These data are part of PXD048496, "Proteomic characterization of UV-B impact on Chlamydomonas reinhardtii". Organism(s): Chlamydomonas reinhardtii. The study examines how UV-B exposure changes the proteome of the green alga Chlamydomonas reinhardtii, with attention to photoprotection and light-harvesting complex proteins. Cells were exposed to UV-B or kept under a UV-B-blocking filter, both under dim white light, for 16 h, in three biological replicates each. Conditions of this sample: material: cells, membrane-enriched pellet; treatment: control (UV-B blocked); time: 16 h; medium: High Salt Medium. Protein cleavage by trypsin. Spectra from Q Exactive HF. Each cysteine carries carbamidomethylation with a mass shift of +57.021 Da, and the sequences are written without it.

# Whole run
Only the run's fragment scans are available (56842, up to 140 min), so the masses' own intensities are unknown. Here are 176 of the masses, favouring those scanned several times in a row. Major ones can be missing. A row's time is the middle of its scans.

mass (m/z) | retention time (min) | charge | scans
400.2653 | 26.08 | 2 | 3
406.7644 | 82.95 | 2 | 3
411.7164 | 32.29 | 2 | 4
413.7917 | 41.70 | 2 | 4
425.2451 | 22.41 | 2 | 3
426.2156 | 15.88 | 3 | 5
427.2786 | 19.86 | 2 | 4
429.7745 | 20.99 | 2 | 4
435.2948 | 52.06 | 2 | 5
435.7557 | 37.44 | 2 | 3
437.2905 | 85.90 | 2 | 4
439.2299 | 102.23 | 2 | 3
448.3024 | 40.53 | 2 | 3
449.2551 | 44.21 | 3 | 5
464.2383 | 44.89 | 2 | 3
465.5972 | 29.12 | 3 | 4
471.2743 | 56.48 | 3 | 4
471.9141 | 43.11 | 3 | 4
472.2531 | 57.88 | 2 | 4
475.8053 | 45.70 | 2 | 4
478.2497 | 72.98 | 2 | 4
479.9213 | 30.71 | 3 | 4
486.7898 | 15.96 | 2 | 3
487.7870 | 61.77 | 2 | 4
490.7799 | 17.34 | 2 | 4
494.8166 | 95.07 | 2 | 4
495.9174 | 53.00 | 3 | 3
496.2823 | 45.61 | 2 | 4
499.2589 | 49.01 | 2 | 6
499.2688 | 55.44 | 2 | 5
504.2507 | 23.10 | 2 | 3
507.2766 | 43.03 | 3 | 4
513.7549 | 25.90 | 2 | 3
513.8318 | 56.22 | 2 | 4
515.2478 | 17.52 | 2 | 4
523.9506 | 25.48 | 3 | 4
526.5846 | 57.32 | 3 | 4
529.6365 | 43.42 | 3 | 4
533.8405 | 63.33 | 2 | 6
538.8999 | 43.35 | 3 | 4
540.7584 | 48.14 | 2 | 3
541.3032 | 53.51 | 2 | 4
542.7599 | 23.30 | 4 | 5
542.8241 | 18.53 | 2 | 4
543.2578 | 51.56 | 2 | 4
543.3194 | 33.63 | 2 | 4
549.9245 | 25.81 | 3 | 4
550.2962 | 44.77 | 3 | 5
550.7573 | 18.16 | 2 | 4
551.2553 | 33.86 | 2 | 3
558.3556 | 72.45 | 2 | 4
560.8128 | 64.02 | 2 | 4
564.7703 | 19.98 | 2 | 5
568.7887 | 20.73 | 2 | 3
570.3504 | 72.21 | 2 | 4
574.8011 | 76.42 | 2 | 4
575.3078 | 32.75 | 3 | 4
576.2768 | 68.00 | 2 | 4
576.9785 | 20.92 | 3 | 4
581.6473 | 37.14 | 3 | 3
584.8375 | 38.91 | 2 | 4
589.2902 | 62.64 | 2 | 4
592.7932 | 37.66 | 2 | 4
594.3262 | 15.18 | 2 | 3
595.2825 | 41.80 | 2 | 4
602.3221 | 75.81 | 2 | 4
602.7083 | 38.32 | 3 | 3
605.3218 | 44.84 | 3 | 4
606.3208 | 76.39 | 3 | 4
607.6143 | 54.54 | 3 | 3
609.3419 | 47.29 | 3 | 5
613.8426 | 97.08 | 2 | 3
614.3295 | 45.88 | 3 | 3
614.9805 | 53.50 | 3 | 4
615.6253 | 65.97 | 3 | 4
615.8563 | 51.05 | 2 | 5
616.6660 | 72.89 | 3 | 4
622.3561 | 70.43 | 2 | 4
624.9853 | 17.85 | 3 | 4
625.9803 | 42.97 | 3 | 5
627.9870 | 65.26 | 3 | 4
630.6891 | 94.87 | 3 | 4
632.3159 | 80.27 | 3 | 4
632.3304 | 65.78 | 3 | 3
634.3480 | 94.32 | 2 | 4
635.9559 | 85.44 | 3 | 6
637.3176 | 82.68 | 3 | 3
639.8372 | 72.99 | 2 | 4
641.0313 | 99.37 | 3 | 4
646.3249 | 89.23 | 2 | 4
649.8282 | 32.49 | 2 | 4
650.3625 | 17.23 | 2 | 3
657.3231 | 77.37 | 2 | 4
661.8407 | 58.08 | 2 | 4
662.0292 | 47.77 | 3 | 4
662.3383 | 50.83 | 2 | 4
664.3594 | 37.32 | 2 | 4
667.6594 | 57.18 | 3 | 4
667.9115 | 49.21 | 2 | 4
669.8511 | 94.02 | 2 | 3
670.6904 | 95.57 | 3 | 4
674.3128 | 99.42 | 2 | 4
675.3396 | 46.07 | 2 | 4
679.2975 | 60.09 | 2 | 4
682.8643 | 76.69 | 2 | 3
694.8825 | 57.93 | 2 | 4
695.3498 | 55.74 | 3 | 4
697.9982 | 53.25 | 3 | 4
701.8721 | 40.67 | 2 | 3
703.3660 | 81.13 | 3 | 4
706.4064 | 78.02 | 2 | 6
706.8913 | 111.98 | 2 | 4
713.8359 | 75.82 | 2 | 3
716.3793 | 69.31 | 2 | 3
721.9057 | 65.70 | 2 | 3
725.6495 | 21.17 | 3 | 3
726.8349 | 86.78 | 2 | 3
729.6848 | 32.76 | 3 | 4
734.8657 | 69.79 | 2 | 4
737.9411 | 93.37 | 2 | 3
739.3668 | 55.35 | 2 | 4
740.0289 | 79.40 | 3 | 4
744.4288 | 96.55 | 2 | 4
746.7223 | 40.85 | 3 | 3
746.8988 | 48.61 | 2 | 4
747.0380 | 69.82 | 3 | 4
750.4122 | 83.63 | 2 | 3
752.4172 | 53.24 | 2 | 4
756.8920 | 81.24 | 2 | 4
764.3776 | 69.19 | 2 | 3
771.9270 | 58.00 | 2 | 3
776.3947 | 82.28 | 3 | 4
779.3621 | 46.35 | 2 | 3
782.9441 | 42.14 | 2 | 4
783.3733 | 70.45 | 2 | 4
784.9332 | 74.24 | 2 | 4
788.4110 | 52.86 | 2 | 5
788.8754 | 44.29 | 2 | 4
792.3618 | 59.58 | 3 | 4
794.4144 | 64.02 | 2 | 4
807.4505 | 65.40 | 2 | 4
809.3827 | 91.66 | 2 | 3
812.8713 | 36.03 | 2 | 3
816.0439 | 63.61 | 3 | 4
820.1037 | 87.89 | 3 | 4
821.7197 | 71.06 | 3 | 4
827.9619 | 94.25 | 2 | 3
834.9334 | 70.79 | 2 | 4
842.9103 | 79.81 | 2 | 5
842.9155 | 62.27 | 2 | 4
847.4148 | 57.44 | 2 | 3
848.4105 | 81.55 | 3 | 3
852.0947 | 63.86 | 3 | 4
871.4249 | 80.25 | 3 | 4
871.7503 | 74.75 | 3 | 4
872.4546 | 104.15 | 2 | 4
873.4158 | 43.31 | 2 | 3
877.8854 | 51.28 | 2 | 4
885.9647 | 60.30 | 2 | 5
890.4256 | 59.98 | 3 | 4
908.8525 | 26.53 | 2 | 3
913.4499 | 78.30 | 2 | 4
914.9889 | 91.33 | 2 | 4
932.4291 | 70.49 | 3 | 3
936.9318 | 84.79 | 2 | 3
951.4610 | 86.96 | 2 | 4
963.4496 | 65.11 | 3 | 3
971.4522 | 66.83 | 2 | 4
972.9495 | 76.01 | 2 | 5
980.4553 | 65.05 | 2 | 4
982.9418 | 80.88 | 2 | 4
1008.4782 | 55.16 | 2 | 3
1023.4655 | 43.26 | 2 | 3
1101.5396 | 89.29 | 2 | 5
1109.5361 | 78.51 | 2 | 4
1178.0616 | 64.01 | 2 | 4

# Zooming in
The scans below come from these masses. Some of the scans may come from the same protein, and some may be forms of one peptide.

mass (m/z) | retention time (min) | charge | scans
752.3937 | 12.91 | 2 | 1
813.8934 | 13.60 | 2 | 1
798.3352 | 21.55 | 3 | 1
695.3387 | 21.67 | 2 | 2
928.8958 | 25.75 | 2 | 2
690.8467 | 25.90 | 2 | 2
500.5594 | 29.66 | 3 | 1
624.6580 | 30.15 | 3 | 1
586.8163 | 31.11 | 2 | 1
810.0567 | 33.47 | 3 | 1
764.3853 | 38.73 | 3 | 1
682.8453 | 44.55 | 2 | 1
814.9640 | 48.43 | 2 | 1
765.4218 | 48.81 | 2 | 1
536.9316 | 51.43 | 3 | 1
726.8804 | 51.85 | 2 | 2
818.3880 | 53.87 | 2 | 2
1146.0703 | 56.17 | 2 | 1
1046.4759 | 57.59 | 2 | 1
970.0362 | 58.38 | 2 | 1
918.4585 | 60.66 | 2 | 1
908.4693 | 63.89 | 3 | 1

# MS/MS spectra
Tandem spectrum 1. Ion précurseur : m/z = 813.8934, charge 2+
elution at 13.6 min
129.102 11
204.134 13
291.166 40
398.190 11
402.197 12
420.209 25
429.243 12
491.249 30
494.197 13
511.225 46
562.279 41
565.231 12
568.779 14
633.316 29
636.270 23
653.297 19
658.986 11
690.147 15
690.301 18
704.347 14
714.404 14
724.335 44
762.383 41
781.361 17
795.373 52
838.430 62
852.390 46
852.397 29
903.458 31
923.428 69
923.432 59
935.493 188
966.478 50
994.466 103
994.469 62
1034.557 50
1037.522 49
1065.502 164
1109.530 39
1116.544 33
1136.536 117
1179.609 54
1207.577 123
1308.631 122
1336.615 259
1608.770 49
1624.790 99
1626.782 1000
Ion assignments: y2+ = 204.134 | y3+ = 291.166 | y4+ = 420.209 | y5+ = 491.249 | y6+ = 562.279 | y7+ = 633.316 | y8+ = 704.347 | y11+ = 903.458 | y14+ = 1116.544 | b4+ = 511.225 | b6+ = 653.297 | b7+ = 724.335 | b8+ = 795.373 | b9+ = 852.397 | b10+ = 923.432 | b11+ = 994.469 | b12+ = 1065.502 | b13+ = 1136.536 | b13++ = 568.779 | b14+ = 1207.577 | b15+ = 1336.615 | y1-H2O+ = 129.102 | y4-H2O+ = 402.197 | b4-NH3+ = 494.197 | b5-NH3+ = 565.231 | b6-NH3+ = 636.270 | a11+ = 966.478 | a15+ = 1308.631 | parent+ = 1626.782
Likeliest peptide: [-17.0265]-QRQDAAAAGAAAAAESGK, 99%
Source protein: tRNA (guanine-N(7)-)-methyltransferase non-catalytic subunit (CHLRE_08g374800v5, A0A2K3DHL4)

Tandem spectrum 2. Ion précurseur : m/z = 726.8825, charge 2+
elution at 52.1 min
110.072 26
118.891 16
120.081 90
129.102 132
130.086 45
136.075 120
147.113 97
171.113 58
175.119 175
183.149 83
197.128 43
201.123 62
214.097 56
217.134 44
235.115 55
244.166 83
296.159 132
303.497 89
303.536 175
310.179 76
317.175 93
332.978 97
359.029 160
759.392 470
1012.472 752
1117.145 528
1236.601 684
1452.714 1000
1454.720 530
Ion assignments: nothing assigned
Likeliest peptide: unknown

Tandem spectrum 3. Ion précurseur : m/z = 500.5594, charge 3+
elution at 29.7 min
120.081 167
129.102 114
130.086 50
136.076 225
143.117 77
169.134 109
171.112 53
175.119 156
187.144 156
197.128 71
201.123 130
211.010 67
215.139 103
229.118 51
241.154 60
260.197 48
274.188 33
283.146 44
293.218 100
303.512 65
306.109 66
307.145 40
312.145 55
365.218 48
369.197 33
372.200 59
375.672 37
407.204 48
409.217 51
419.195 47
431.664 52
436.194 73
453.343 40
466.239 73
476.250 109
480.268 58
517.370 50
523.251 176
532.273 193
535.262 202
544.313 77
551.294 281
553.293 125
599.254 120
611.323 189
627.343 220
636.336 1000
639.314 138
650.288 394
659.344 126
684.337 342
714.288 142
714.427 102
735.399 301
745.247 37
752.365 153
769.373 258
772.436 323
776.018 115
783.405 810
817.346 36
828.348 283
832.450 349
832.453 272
Ion assignments: y1+ = 175.119 | y3+ = 436.194 | y5+ = 714.288 | b4+ = 476.250 | b5+ = 639.314 | y3-CH4SO+ = 372.200 | y4-CH4SO+ = 535.262 | y5-CH4SO+ = 650.288 | a5+ = 611.323 | imm. F = 120.081 | imm. Y = 136.076
Likeliest peptide: KAEFYFDYNM[+15.9949]R, 90%
Source protein: Pherophorin domain-containing protein (CHLRE_05g238650v5, A0A2K3DT03)

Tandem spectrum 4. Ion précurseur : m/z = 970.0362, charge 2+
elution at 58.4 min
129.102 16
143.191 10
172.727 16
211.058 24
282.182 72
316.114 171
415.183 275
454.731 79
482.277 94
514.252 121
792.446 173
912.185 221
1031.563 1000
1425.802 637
Ion assignments: y4+ = 482.277 | y11+ = 1031.563 | b3+ = 316.114 | b4+ = 415.183 | b5+ = 514.252 | y1-H2O+ = 129.102 | PLA internal = 282.182
Likeliest peptide: [+27.9949]-TGEVVPLAIPAAPAAAPTHK, 35%; alternatively none of these, 65%
Source protein: tRNA (guanine-N(7)-)-methyltransferase non-catalytic subunit (CHLRE_08g374800v5, A0A2K3DHL4), if the peptide is right

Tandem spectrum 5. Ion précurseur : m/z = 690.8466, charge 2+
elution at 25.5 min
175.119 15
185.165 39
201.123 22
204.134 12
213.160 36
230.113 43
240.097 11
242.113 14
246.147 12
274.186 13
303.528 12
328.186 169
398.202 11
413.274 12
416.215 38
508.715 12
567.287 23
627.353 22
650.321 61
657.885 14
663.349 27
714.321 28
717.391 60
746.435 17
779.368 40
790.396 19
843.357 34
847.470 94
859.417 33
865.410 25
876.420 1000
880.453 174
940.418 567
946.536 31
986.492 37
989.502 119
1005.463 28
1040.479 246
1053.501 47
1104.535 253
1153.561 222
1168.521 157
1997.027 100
Ion assignments: y1+ = 175.119 | y5+ = 567.287 | y6+ = 714.321 | y7+ = 843.357 | y8+ = 940.418 | y9+ = 1053.501 | y10+ = 1168.521 | b2+ = 213.160 | b3+ = 328.186 | y6-CH4SO+ = 650.321 | y7-CH4SO+ = 779.368 | y8-CH4SO+ = 876.420 | y9-CH4SO+ = 989.502 | y10-CH4SO+ = 1104.535 | a2+ = 185.165
Likeliest peptide: LVDIPEM[+15.9949]GYTAR, 99%
Source protein: Long-chain-fatty-acid--CoA ligase (CHLRE_12g507400v5, A0A2K3D2U0)

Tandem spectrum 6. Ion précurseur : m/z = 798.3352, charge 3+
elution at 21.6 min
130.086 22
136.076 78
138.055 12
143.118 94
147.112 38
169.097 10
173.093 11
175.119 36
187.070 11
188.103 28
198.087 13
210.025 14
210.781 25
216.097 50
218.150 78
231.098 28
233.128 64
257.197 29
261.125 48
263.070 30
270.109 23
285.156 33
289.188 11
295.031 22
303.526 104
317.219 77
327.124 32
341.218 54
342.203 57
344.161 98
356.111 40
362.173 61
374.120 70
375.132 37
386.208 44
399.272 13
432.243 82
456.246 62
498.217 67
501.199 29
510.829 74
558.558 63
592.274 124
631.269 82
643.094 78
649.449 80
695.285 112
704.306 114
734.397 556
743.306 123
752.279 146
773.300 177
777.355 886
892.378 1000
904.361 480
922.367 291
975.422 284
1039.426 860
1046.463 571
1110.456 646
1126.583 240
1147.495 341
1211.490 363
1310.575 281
Ion assignments: y1+ = 147.112 | y2+ = 218.150 | y3+ = 317.219 | y4+ = 432.243 | y5+ = 592.274 | y7+ = 777.355 | y8+ = 892.378 | y9+ = 1039.426 | y10+ = 1110.456 | y11+ = 1211.490 | b3+ = 285.156 | b4+ = 386.208 | b8+ = 922.367 | y1-NH3+ = 130.086 | y9-CH4SO+ = 975.422 | y10-CH4SO+ = 1046.463 | y12-CH4SO+ = 1310.575 | b5-NH3+ = 498.217 | b8-H2O+ = 904.361 | a2+ = 143.118 | TA internal = 173.093 | NT-CO internal = 188.103 | NT-H2O internal = 198.087 | NT internal = 216.097 | TE internal = 231.098 | YP-CO internal = 233.128 | YP internal = 261.125 | M[+15.9949]D internal = 263.070 | PYT-H2O internal = 344.161 | EED-H2O internal = 356.111 | PYT internal = 362.173 | EED internal = 374.120 | CDV internal = 375.132 | imm. Y = 136.076
Likeliest peptide: GINTEEDYPYTAM[+15.9949]DGQCDVAK, 99%
Source protein: Uncharacterized protein (CHLRE_09g407700v5, A0A2K3DFE4)

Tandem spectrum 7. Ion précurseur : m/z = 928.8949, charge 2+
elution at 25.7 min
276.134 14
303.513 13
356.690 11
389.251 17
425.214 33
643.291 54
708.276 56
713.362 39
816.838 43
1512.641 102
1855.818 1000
Ion assignments: y4+ = 425.214 | y6+ = 643.291 | b2+ = 276.134
Likeliest peptide: FQEELDAM[+15.9949]YAAM[+15.9949]PATH, 60%; alternatively none of these, 40%
Source protein: Long-chain-fatty-acid--CoA ligase (CHLRE_12g507400v5, A0A2K3D2U0), if the peptide is right

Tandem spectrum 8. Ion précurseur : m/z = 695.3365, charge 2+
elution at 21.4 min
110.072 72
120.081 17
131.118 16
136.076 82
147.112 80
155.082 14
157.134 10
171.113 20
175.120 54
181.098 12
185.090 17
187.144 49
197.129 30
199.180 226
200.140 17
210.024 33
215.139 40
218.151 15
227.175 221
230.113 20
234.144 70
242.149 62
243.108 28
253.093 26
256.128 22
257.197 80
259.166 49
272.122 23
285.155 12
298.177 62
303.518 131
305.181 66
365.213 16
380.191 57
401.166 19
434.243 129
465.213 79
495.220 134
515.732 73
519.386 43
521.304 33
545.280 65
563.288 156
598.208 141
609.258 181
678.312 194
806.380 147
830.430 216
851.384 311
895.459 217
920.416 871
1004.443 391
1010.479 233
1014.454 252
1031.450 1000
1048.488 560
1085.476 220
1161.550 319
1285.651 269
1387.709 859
Ion assignments: y1+ = 147.112 | y2+ = 234.144 | y3+ = 305.181 | y8+ = 895.459 | y9+ = 1010.479 | b3+ = 380.191 | b4+ = 495.220 | b5+ = 609.258 | b7+ = 851.384 | b8+ = 1014.454 | b9+ = 1085.476 | a2+ = 215.139 | AAS internal = 230.113 | imm. H = 110.072 | imm. Y = 136.076
Likeliest peptide: [+27.9949]-TLHDNLEYAASK, 45%; alternatively none of these, 55%
Source protein: Long-chain-fatty-acid--CoA ligase (CHLRE_12g507400v5, A0A2K3D2U0), if the peptide is right

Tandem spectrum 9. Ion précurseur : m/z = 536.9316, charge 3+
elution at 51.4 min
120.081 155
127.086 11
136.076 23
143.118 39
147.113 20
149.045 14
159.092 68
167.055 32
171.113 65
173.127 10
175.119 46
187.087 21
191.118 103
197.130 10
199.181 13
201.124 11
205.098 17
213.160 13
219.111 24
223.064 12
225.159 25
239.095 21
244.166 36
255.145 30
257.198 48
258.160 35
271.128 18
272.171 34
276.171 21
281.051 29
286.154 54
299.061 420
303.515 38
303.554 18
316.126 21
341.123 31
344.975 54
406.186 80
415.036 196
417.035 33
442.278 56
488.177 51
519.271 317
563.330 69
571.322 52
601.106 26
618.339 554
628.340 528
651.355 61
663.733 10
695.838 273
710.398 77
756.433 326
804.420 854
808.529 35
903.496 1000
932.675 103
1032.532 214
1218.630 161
Ion assignments: y1+ = 175.119 | y2+ = 272.171 | y4+ = 442.278 | y5+ = 571.322 | y6+ = 628.340 | y7+ = 756.433 | y8+ = 903.496 | y9+ = 1032.532 | y10+ = 1218.630 | y12++ = 695.838 | b2+ = 219.111 | y2-NH3+ = 255.145 | a2+ = 191.118 | FG internal = 205.098 | FK internal = 276.171 | WE internal = 316.126 | GDWE internal = 488.177 | imm. F = 120.081 | imm. W = 159.092
Likeliest peptide: AFGDWEFKGEGLPR, 99%
Source protein: protein-serine/threonine phosphatase (CHLRE_04g218150v5, A0A2K3DU16)
Another precursor seems to contribute: AVVWVLACR (2+, m/z 537.30): b2+ = 171.113 | y3+ = 406.186 | y4+ = 519.271 | y5+ = 618.339 | y6+ = 804.420

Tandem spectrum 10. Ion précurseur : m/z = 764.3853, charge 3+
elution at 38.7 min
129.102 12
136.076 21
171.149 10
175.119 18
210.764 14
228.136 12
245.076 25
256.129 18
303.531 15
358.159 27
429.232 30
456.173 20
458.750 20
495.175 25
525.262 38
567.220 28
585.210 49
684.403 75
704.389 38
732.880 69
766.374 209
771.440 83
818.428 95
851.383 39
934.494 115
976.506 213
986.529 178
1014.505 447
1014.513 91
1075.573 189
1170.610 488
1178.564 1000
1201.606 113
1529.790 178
Ion assignments: y9+ = 1014.513 | b6+ = 684.403 | b7+ = 771.440 | b8+ = 934.494 | b10+ = 1178.564 | y1-H2O+ = 129.102 | b8-H2O++ = 458.750 | VTID internal = 429.232 | PEND internal = 456.173 | DSYE internal = 495.175 | imm. Y = 136.076
Likeliest peptide: RVVTIDSYEDVPENDEVALK, 90%
Source protein: Uncharacterized protein (CHLRE_09g407700v5, A0A2K3DFE4)

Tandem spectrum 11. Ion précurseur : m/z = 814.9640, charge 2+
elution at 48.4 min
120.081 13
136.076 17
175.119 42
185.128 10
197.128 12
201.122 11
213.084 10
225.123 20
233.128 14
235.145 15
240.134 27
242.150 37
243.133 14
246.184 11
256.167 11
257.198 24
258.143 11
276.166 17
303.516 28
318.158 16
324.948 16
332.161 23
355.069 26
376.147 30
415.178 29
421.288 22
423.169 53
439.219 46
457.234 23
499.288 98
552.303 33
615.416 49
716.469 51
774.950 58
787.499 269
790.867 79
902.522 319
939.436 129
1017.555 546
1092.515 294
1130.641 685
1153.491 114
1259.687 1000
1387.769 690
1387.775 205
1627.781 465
Ion assignments: y1+ = 175.119 | y2+ = 276.166 | y5+ = 615.416 | y6+ = 716.469 | y7+ = 787.499 | y8+ = 902.522 | y9+ = 1017.555 | y10+ = 1130.641 | y11+ = 1259.687 | y12+ = 1387.775 | b2+ = 242.150 | b4+ = 499.288 | b8++ = 457.234 | b2-NH3+ = 225.123 | KE-H2O internal = 240.134 | EL internal = 243.133 | KE internal = 258.143
Likeliest peptide: LQKELDDATLLLTR, 99%
Source protein: Uncharacterized protein (CHLRE_05g243800v5, A8I5A0)

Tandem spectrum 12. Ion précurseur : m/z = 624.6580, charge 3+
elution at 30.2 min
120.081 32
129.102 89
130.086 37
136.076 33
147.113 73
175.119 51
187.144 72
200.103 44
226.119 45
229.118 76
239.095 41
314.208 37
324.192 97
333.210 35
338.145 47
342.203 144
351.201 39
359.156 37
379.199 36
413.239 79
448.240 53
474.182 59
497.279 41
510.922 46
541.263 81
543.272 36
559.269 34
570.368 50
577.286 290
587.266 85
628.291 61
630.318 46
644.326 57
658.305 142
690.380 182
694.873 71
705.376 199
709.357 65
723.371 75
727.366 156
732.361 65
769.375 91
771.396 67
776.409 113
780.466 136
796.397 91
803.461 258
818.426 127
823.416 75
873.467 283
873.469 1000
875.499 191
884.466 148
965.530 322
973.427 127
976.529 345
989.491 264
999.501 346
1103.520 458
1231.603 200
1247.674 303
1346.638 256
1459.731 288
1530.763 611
Ion assignments: y1+ = 147.113 | y3+ = 333.210 | y4+ = 448.240 | y5+ = 577.286 | y6+ = 705.376 | y7+ = 776.409 | y8+ = 873.467 | y10+ = 1103.520 | y11+ = 1231.603 | y12+ = 1346.638 | y13+ = 1459.731 | y14+ = 1530.763 | y14+++ = 510.922 | b2+ = 229.118 | b3+ = 342.203 | b4+ = 413.239 | b8+ = 884.466 | b9+ = 999.501 | y1-H2O+ = 129.102 | y1-NH3+ = 130.086 | y5-H2O+ = 559.269 | b3-H2O+ = 324.192 | a3+ = 314.208 | DKD internal = 359.156 | DKDD internal = 474.182 | PAKED internal = 541.263 | PAKEDS internal = 628.291
Likeliest peptide: [+27.9949]-VTLALDKDDPAKEDSVK, 80%; alternatively VT[+27.9949]LALDKDDPAKEDSVK, 5%; alternatively none of these, 15%
Source protein: Uncharacterized protein (CHLRE_05g243800v5, A8I5A0)

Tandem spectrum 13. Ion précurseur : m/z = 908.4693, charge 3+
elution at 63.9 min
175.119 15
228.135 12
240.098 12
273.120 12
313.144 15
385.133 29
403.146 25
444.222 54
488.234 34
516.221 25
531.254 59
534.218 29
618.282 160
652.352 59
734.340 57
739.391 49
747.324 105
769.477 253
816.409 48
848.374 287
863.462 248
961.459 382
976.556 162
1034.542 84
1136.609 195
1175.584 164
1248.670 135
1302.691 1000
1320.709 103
Ion assignments: y1+ = 175.119 | y4+ = 444.222 | y5+ = 531.254 | y6+ = 618.282 | y7+ = 747.324 | y8+ = 848.374 | y9+ = 961.459 | y11+ = 1175.584 | b3+ = 228.135 | b10+ = 976.556 | b13+ = 1248.670 | b16++ = 739.391 | y2-NH3+ = 273.120 | b14-NH3+ = 1302.691
Likeliest peptide: GAVLTHGNLISNAAGTATLLTESSPGDR, 90%
Source protein: Long-chain-fatty-acid--CoA ligase (CHLRE_12g507400v5, A0A2K3D2U0)

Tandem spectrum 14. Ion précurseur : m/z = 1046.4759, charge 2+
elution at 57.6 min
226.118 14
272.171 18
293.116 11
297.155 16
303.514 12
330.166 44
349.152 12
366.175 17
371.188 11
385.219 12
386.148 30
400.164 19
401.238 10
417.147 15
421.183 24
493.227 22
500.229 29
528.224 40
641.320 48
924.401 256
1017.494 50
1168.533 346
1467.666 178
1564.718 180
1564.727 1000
Ion assignments: y3+ = 421.183 | y7+ = 924.401 | y12+ = 1467.666 | y13+ = 1564.727 | b3+ = 226.118 | b4+ = 297.155 | b6+ = 528.224 | b12+ = 1168.533 | a6+ = 500.229 | GPAC internal = 386.148 | PACA internal = 400.164
Likeliest peptide: AGPACAPPTTPFPFCVCNK, 90%
Source protein: Pherophorin domain-containing protein (CHLRE_05g238650v5, A0A2K3DT03)

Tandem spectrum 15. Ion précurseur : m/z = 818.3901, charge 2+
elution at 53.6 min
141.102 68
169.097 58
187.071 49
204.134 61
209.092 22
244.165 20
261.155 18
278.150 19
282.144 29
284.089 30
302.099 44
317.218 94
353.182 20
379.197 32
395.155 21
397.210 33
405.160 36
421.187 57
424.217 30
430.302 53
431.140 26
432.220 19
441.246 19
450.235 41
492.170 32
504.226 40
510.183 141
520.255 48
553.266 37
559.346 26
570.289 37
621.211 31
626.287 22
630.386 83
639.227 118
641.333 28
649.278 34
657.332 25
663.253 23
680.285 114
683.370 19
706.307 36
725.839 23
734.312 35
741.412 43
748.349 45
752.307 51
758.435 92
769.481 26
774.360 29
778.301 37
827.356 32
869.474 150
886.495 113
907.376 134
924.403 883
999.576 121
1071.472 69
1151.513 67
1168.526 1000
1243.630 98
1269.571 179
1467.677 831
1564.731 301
Relative to scan 14, this peptide measures about 456.17 Da lighter. Shared peaks include scan 14's y3+, y7+, y12+ and y13+.
Ion assignments: y2+ = 261.155 | y3+ = 421.187 | y4+ = 520.255 | y5+ = 680.285 | y6+ = 827.356 | y7+ = 924.403 | y8+ = 1071.472 | y9+ = 1168.526 | y10+ = 1269.571 | y12+ = 1467.677 | y13+ = 1564.731 | b2+ = 169.097 | y5-NH3+ = 663.253 | y7-NH3+ = 907.376 | y9-NH3+ = 1151.513 | y10-H2O++ = 626.287 | y13-NH3++ = 774.360 | b5-H2O+ = 450.235 | a2+ = 141.102 | PPTT internal = 397.210 | PFC internal = 405.160 | PFCV internal = 504.226 | PPTTPF internal = 641.333 | PFPFC internal = 649.278 | PFPFCV internal = 748.349 | PFCVCN internal = 778.301
Likeliest peptide: APPTTPFPFCVCNK, 99%
Source protein: Pherophorin domain-containing protein (CHLRE_05g238650v5, A0A2K3DT03)

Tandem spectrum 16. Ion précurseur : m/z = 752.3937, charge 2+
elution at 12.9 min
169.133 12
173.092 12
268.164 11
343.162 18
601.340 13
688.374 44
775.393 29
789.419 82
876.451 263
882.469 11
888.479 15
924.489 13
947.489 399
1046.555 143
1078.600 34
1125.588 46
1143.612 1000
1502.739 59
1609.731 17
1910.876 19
Ion assignments: y6+ = 601.340 | y7+ = 688.374 | y8+ = 789.419 | y9+ = 876.451 | y10+ = 947.489 | y11+ = 1046.555 | y12+ = 1143.612 | b2+ = 173.092 | y12-H2O+ = 1125.588 | b4-H2O+ = 343.162 | PVA internal = 268.164
Likeliest peptide: ATSTPVASTSNAGAIR, 99%
Source protein: 1-(5-phosphoribosyl)-5-[(5-phosphoribosylamino)methylideneamino] imidazole-4-carboxamide isomerase HISN3, chloroplastic (CHLRE_12g495300v5, A8JDM6)

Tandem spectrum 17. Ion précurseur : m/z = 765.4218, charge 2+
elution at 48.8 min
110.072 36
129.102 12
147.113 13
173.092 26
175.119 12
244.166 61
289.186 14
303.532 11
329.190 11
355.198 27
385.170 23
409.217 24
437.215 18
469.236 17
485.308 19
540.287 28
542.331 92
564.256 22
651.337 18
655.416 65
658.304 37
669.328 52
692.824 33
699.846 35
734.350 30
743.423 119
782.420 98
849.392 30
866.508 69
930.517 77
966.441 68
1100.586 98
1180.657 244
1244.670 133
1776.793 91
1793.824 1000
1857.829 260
Ion assignments: y1+ = 147.113 | y2+ = 244.166 | y4+ = 485.308 | y5+ = 542.331 | y6+ = 655.416 | y8+ = 930.517 | y12+ = 1244.670 | b2+ = 173.092 | y1-H2O+ = 129.102 | y3-NH3+ = 355.198 | y8-CH4SO+ = 866.508 | b6-H2O+ = 469.236
Likeliest peptide: TALGSGLM[+15.9949]QLGLQPK, 99%
Source protein: Long-chain-fatty-acid--CoA ligase (CHLRE_12g507400v5, A0A2K3D2U0)

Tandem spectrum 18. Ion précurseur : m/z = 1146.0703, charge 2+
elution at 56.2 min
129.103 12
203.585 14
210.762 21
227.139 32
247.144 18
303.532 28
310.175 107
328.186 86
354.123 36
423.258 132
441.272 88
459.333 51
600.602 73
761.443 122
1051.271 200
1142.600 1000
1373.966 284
Ion assignments: y4+ = 459.333 | y10+ = 1142.600 | b2+ = 227.139 | b3+ = 328.186 | b4+ = 441.272 | y1-H2O+ = 129.103 | b3-H2O+ = 310.175 | b4-H2O+ = 423.258
Likeliest peptide: [+27.9949]-VVTIDSYEDVPENDEVALKK, 40%; alternatively none of these, 60%
Source protein: Uncharacterized protein (CHLRE_09g407700v5, A0A2K3DFE4), if the peptide is right

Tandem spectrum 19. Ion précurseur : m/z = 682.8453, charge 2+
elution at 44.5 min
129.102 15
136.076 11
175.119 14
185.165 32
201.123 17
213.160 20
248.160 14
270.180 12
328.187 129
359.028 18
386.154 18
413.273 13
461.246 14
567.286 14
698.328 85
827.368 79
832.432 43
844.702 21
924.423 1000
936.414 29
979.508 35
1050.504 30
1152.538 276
Relative to scan 5, the neutral mass is about 16.00 Da lighter. Recurring here: scan 5's b2+, b3+, y1+ and y5+. Shifted by that mass: scan 5's y6+ to 698.328, y7+ to 827.368, y8+ to 924.423, y10+ to 1152.538.
Ion assignments: y1+ = 175.119 | y5+ = 567.286 | y6+ = 698.328 | y7+ = 827.368 | y8+ = 924.423 | y10+ = 1152.538 | b2+ = 213.160 | b3+ = 328.187 | a2+ = 185.165 | imm. Y = 136.076
Likeliest peptide: LVDIPEMGYTAR, 99%
Source protein: Long-chain-fatty-acid--CoA ligase (CHLRE_12g507400v5, A0A2K3D2U0)

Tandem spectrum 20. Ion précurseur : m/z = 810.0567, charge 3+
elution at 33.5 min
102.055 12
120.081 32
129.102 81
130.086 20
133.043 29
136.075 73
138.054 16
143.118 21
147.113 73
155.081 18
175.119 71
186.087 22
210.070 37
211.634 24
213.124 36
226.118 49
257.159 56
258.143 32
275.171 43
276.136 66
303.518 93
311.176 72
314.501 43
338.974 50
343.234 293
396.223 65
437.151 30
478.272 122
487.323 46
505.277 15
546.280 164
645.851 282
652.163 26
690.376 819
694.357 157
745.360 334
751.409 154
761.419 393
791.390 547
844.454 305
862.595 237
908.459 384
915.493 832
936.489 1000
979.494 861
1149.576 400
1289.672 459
Ion assignments: y1+ = 147.113 | y3+ = 343.234 | y6+ = 690.376 | y7+ = 761.419 | y8+ = 908.459 | y9+ = 979.494 | y11+ = 1149.576 | y1-H2O+ = 129.102 | y1-NH3+ = 130.086 | y8-CH4SO+ = 844.454 | y9-CH4SO+ = 915.493 | imm. E = 102.055 | imm. C(cam) = 133.043 | imm. Y = 136.075
Likeliest peptide: LKM[+15.9949]GSTDAEGLCGIAM[+15.9949]APSYPVK, 90%
Source protein: Uncharacterized protein (CHLRE_09g407700v5, A0A2K3DFE4)

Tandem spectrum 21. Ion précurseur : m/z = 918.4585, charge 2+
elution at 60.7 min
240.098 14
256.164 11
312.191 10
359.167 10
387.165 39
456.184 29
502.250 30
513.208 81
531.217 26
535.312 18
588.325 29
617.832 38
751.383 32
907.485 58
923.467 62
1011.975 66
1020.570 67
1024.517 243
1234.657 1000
Ion assignments: y4+ = 588.325 | y5+ = 751.383 | y7+ = 923.467 | y8+ = 1024.517 | y10+ = 1234.657 | y10++ = 617.832 | b2+ = 240.098 | b3+ = 387.165 | b5+ = 531.217 | b4-H2O+ = 456.184 | b5-H2O+ = 513.208 | a3+ = 359.167 | PLT internal = 312.191
Likeliest peptide: [-17.0265]-QQFSGAPLTATYHYLR, 99%
Source protein: Acyl-coenzyme A oxidase (CHLRE_05g232002v5, A0A2K3DRX6)

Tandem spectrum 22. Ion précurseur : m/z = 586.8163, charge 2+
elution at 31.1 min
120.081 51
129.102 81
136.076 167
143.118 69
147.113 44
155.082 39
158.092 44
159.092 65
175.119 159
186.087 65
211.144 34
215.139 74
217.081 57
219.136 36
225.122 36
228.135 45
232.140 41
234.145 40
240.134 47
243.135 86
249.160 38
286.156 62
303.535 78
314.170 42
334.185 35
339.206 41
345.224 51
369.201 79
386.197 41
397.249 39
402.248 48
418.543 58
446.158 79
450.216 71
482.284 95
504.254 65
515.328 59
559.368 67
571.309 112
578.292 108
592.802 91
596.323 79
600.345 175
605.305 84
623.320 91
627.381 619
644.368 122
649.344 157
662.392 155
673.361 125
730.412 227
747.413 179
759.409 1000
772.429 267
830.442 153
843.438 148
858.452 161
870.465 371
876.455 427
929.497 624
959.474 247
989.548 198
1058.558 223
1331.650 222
Ion assignments: y1+ = 175.119 | y3+ = 402.248 | y4+ = 515.328 | y5+ = 644.368 | y6+ = 759.409 | y7+ = 858.452 | y8+ = 929.497 | y9+ = 1058.558 | b2+ = 243.135 | b3+ = 314.170 | y1-NH3+ = 158.092 | y2-NH3+ = 286.156 | b2-H2O+ = 225.122 | a2+ = 215.139
Likeliest peptide: LEAVDELVQR with an M+1 precursor, 90%
Source protein: Uncharacterized protein (CHLRE_06g273450v5, A0A2K3DNJ9)

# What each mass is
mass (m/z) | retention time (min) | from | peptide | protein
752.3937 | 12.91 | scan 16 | ATSTPVASTSNAGAIR | 1-(5-phosphoribosyl)-5-[(5-phosphoribosylamino)methylideneamino] imidazole-4-carboxamide isomerase HISN3, chloroplastic (A8JDM6)
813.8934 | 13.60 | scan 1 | [-17.0265]-QRQDAAAAGAAAAAESGK | tRNA (guanine-N(7)-)-methyltransferase non-catalytic subunit (A0A2K3DHL4)
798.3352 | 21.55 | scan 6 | GINTEEDYPYTAM[+15.9949]DGQCDVAK | Uncharacterized protein (A0A2K3DFE4)
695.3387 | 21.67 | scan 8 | [+27.9949]-TLHDNLEYAASK (only a guess) | Long-chain-fatty-acid--CoA ligase (A0A2K3D2U0), if the peptide is right
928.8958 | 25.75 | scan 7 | FQEELDAM[+15.9949]YAAM[+15.9949]PATH (uncertain) | Long-chain-fatty-acid--CoA ligase (A0A2K3D2U0), if the peptide is right
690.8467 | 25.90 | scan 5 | LVDIPEM[+15.9949]GYTAR | Long-chain-fatty-acid--CoA ligase (A0A2K3D2U0)
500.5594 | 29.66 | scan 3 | KAEFYFDYNM[+15.9949]R | Pherophorin domain-containing protein (A0A2K3DT03)
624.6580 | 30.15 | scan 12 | [+27.9949]-VTLALDKDDPAKEDSVK (site uncertain) | Uncharacterized protein (A8I5A0)
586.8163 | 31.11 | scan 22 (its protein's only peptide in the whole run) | LEAVDELVQR with an M+1 precursor | Uncharacterized protein (A0A2K3DNJ9) (rests on one peptide)
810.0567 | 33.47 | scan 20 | LKM[+15.9949]GSTDAEGLCGIAM[+15.9949]APSYPVK | Uncharacterized protein (A0A2K3DFE4)
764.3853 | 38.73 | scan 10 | RVVTIDSYEDVPENDEVALK | Uncharacterized protein (A0A2K3DFE4)
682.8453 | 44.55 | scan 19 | LVDIPEMGYTAR | Long-chain-fatty-acid--CoA ligase (A0A2K3D2U0)
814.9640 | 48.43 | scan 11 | LQKELDDATLLLTR | Uncharacterized protein (A8I5A0)
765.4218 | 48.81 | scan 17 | TALGSGLM[+15.9949]QLGLQPK | Long-chain-fatty-acid--CoA ligase (A0A2K3D2U0)
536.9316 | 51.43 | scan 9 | AFGDWEFKGEGLPR | protein-serine/threonine phosphatase (A0A2K3DU16)
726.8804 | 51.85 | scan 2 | unknown | -
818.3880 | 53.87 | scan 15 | APPTTPFPFCVCNK | Pherophorin domain-containing protein (A0A2K3DT03)
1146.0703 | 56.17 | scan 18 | [+27.9949]-VVTIDSYEDVPENDEVALKK (only a guess) | Uncharacterized protein (A0A2K3DFE4), if the peptide is right
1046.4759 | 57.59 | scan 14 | AGPACAPPTTPFPFCVCNK | Pherophorin domain-containing protein (A0A2K3DT03)
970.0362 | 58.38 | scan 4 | [+27.9949]-TGEVVPLAIPAAPAAAPTHK (only a guess) | tRNA (guanine-N(7)-)-methyltransferase non-catalytic subunit (A0A2K3DHL4), if the peptide is right
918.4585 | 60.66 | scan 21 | [-17.0265]-QQFSGAPLTATYHYLR | Acyl-coenzyme A oxidase (A0A2K3DRX6)
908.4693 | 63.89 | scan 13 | GAVLTHGNLISNAAGTATLLTESSPGDR | Long-chain-fatty-acid--CoA ligase (A0A2K3D2U0)

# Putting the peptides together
- Scans 3, 14 and 15: 3 peptides of Pherophorin domain-containing protein (CHLRE_05g238650v5, A0A2K3DT03). These scans cover residues 398-416 and 460-470 of its 558 residues.
- Scans 5, 13, 17 and 19: 3 peptides of Long-chain-fatty-acid--CoA ligase (CHLRE_12g507400v5, A0A2K3D2U0). These scans cover residues 131-145, 280-307 and 488-499 of its 700 residues. Scans 7 and 8 may belong here too.
- Scans 6, 10 and 20: 3 peptides of Uncharacterized protein (CHLRE_09g407700v5, A0A2K3DFE4). These scans cover residues 214-234, 238-257 and 332-354 of its 501 residues. Scan 18 may belong here too.
- Scans 11 and 12: 2 peptides of Uncharacterized protein (CHLRE_05g243800v5, A8I5A0). These scans cover residues 91-107 and 163-176 of its 178 residues.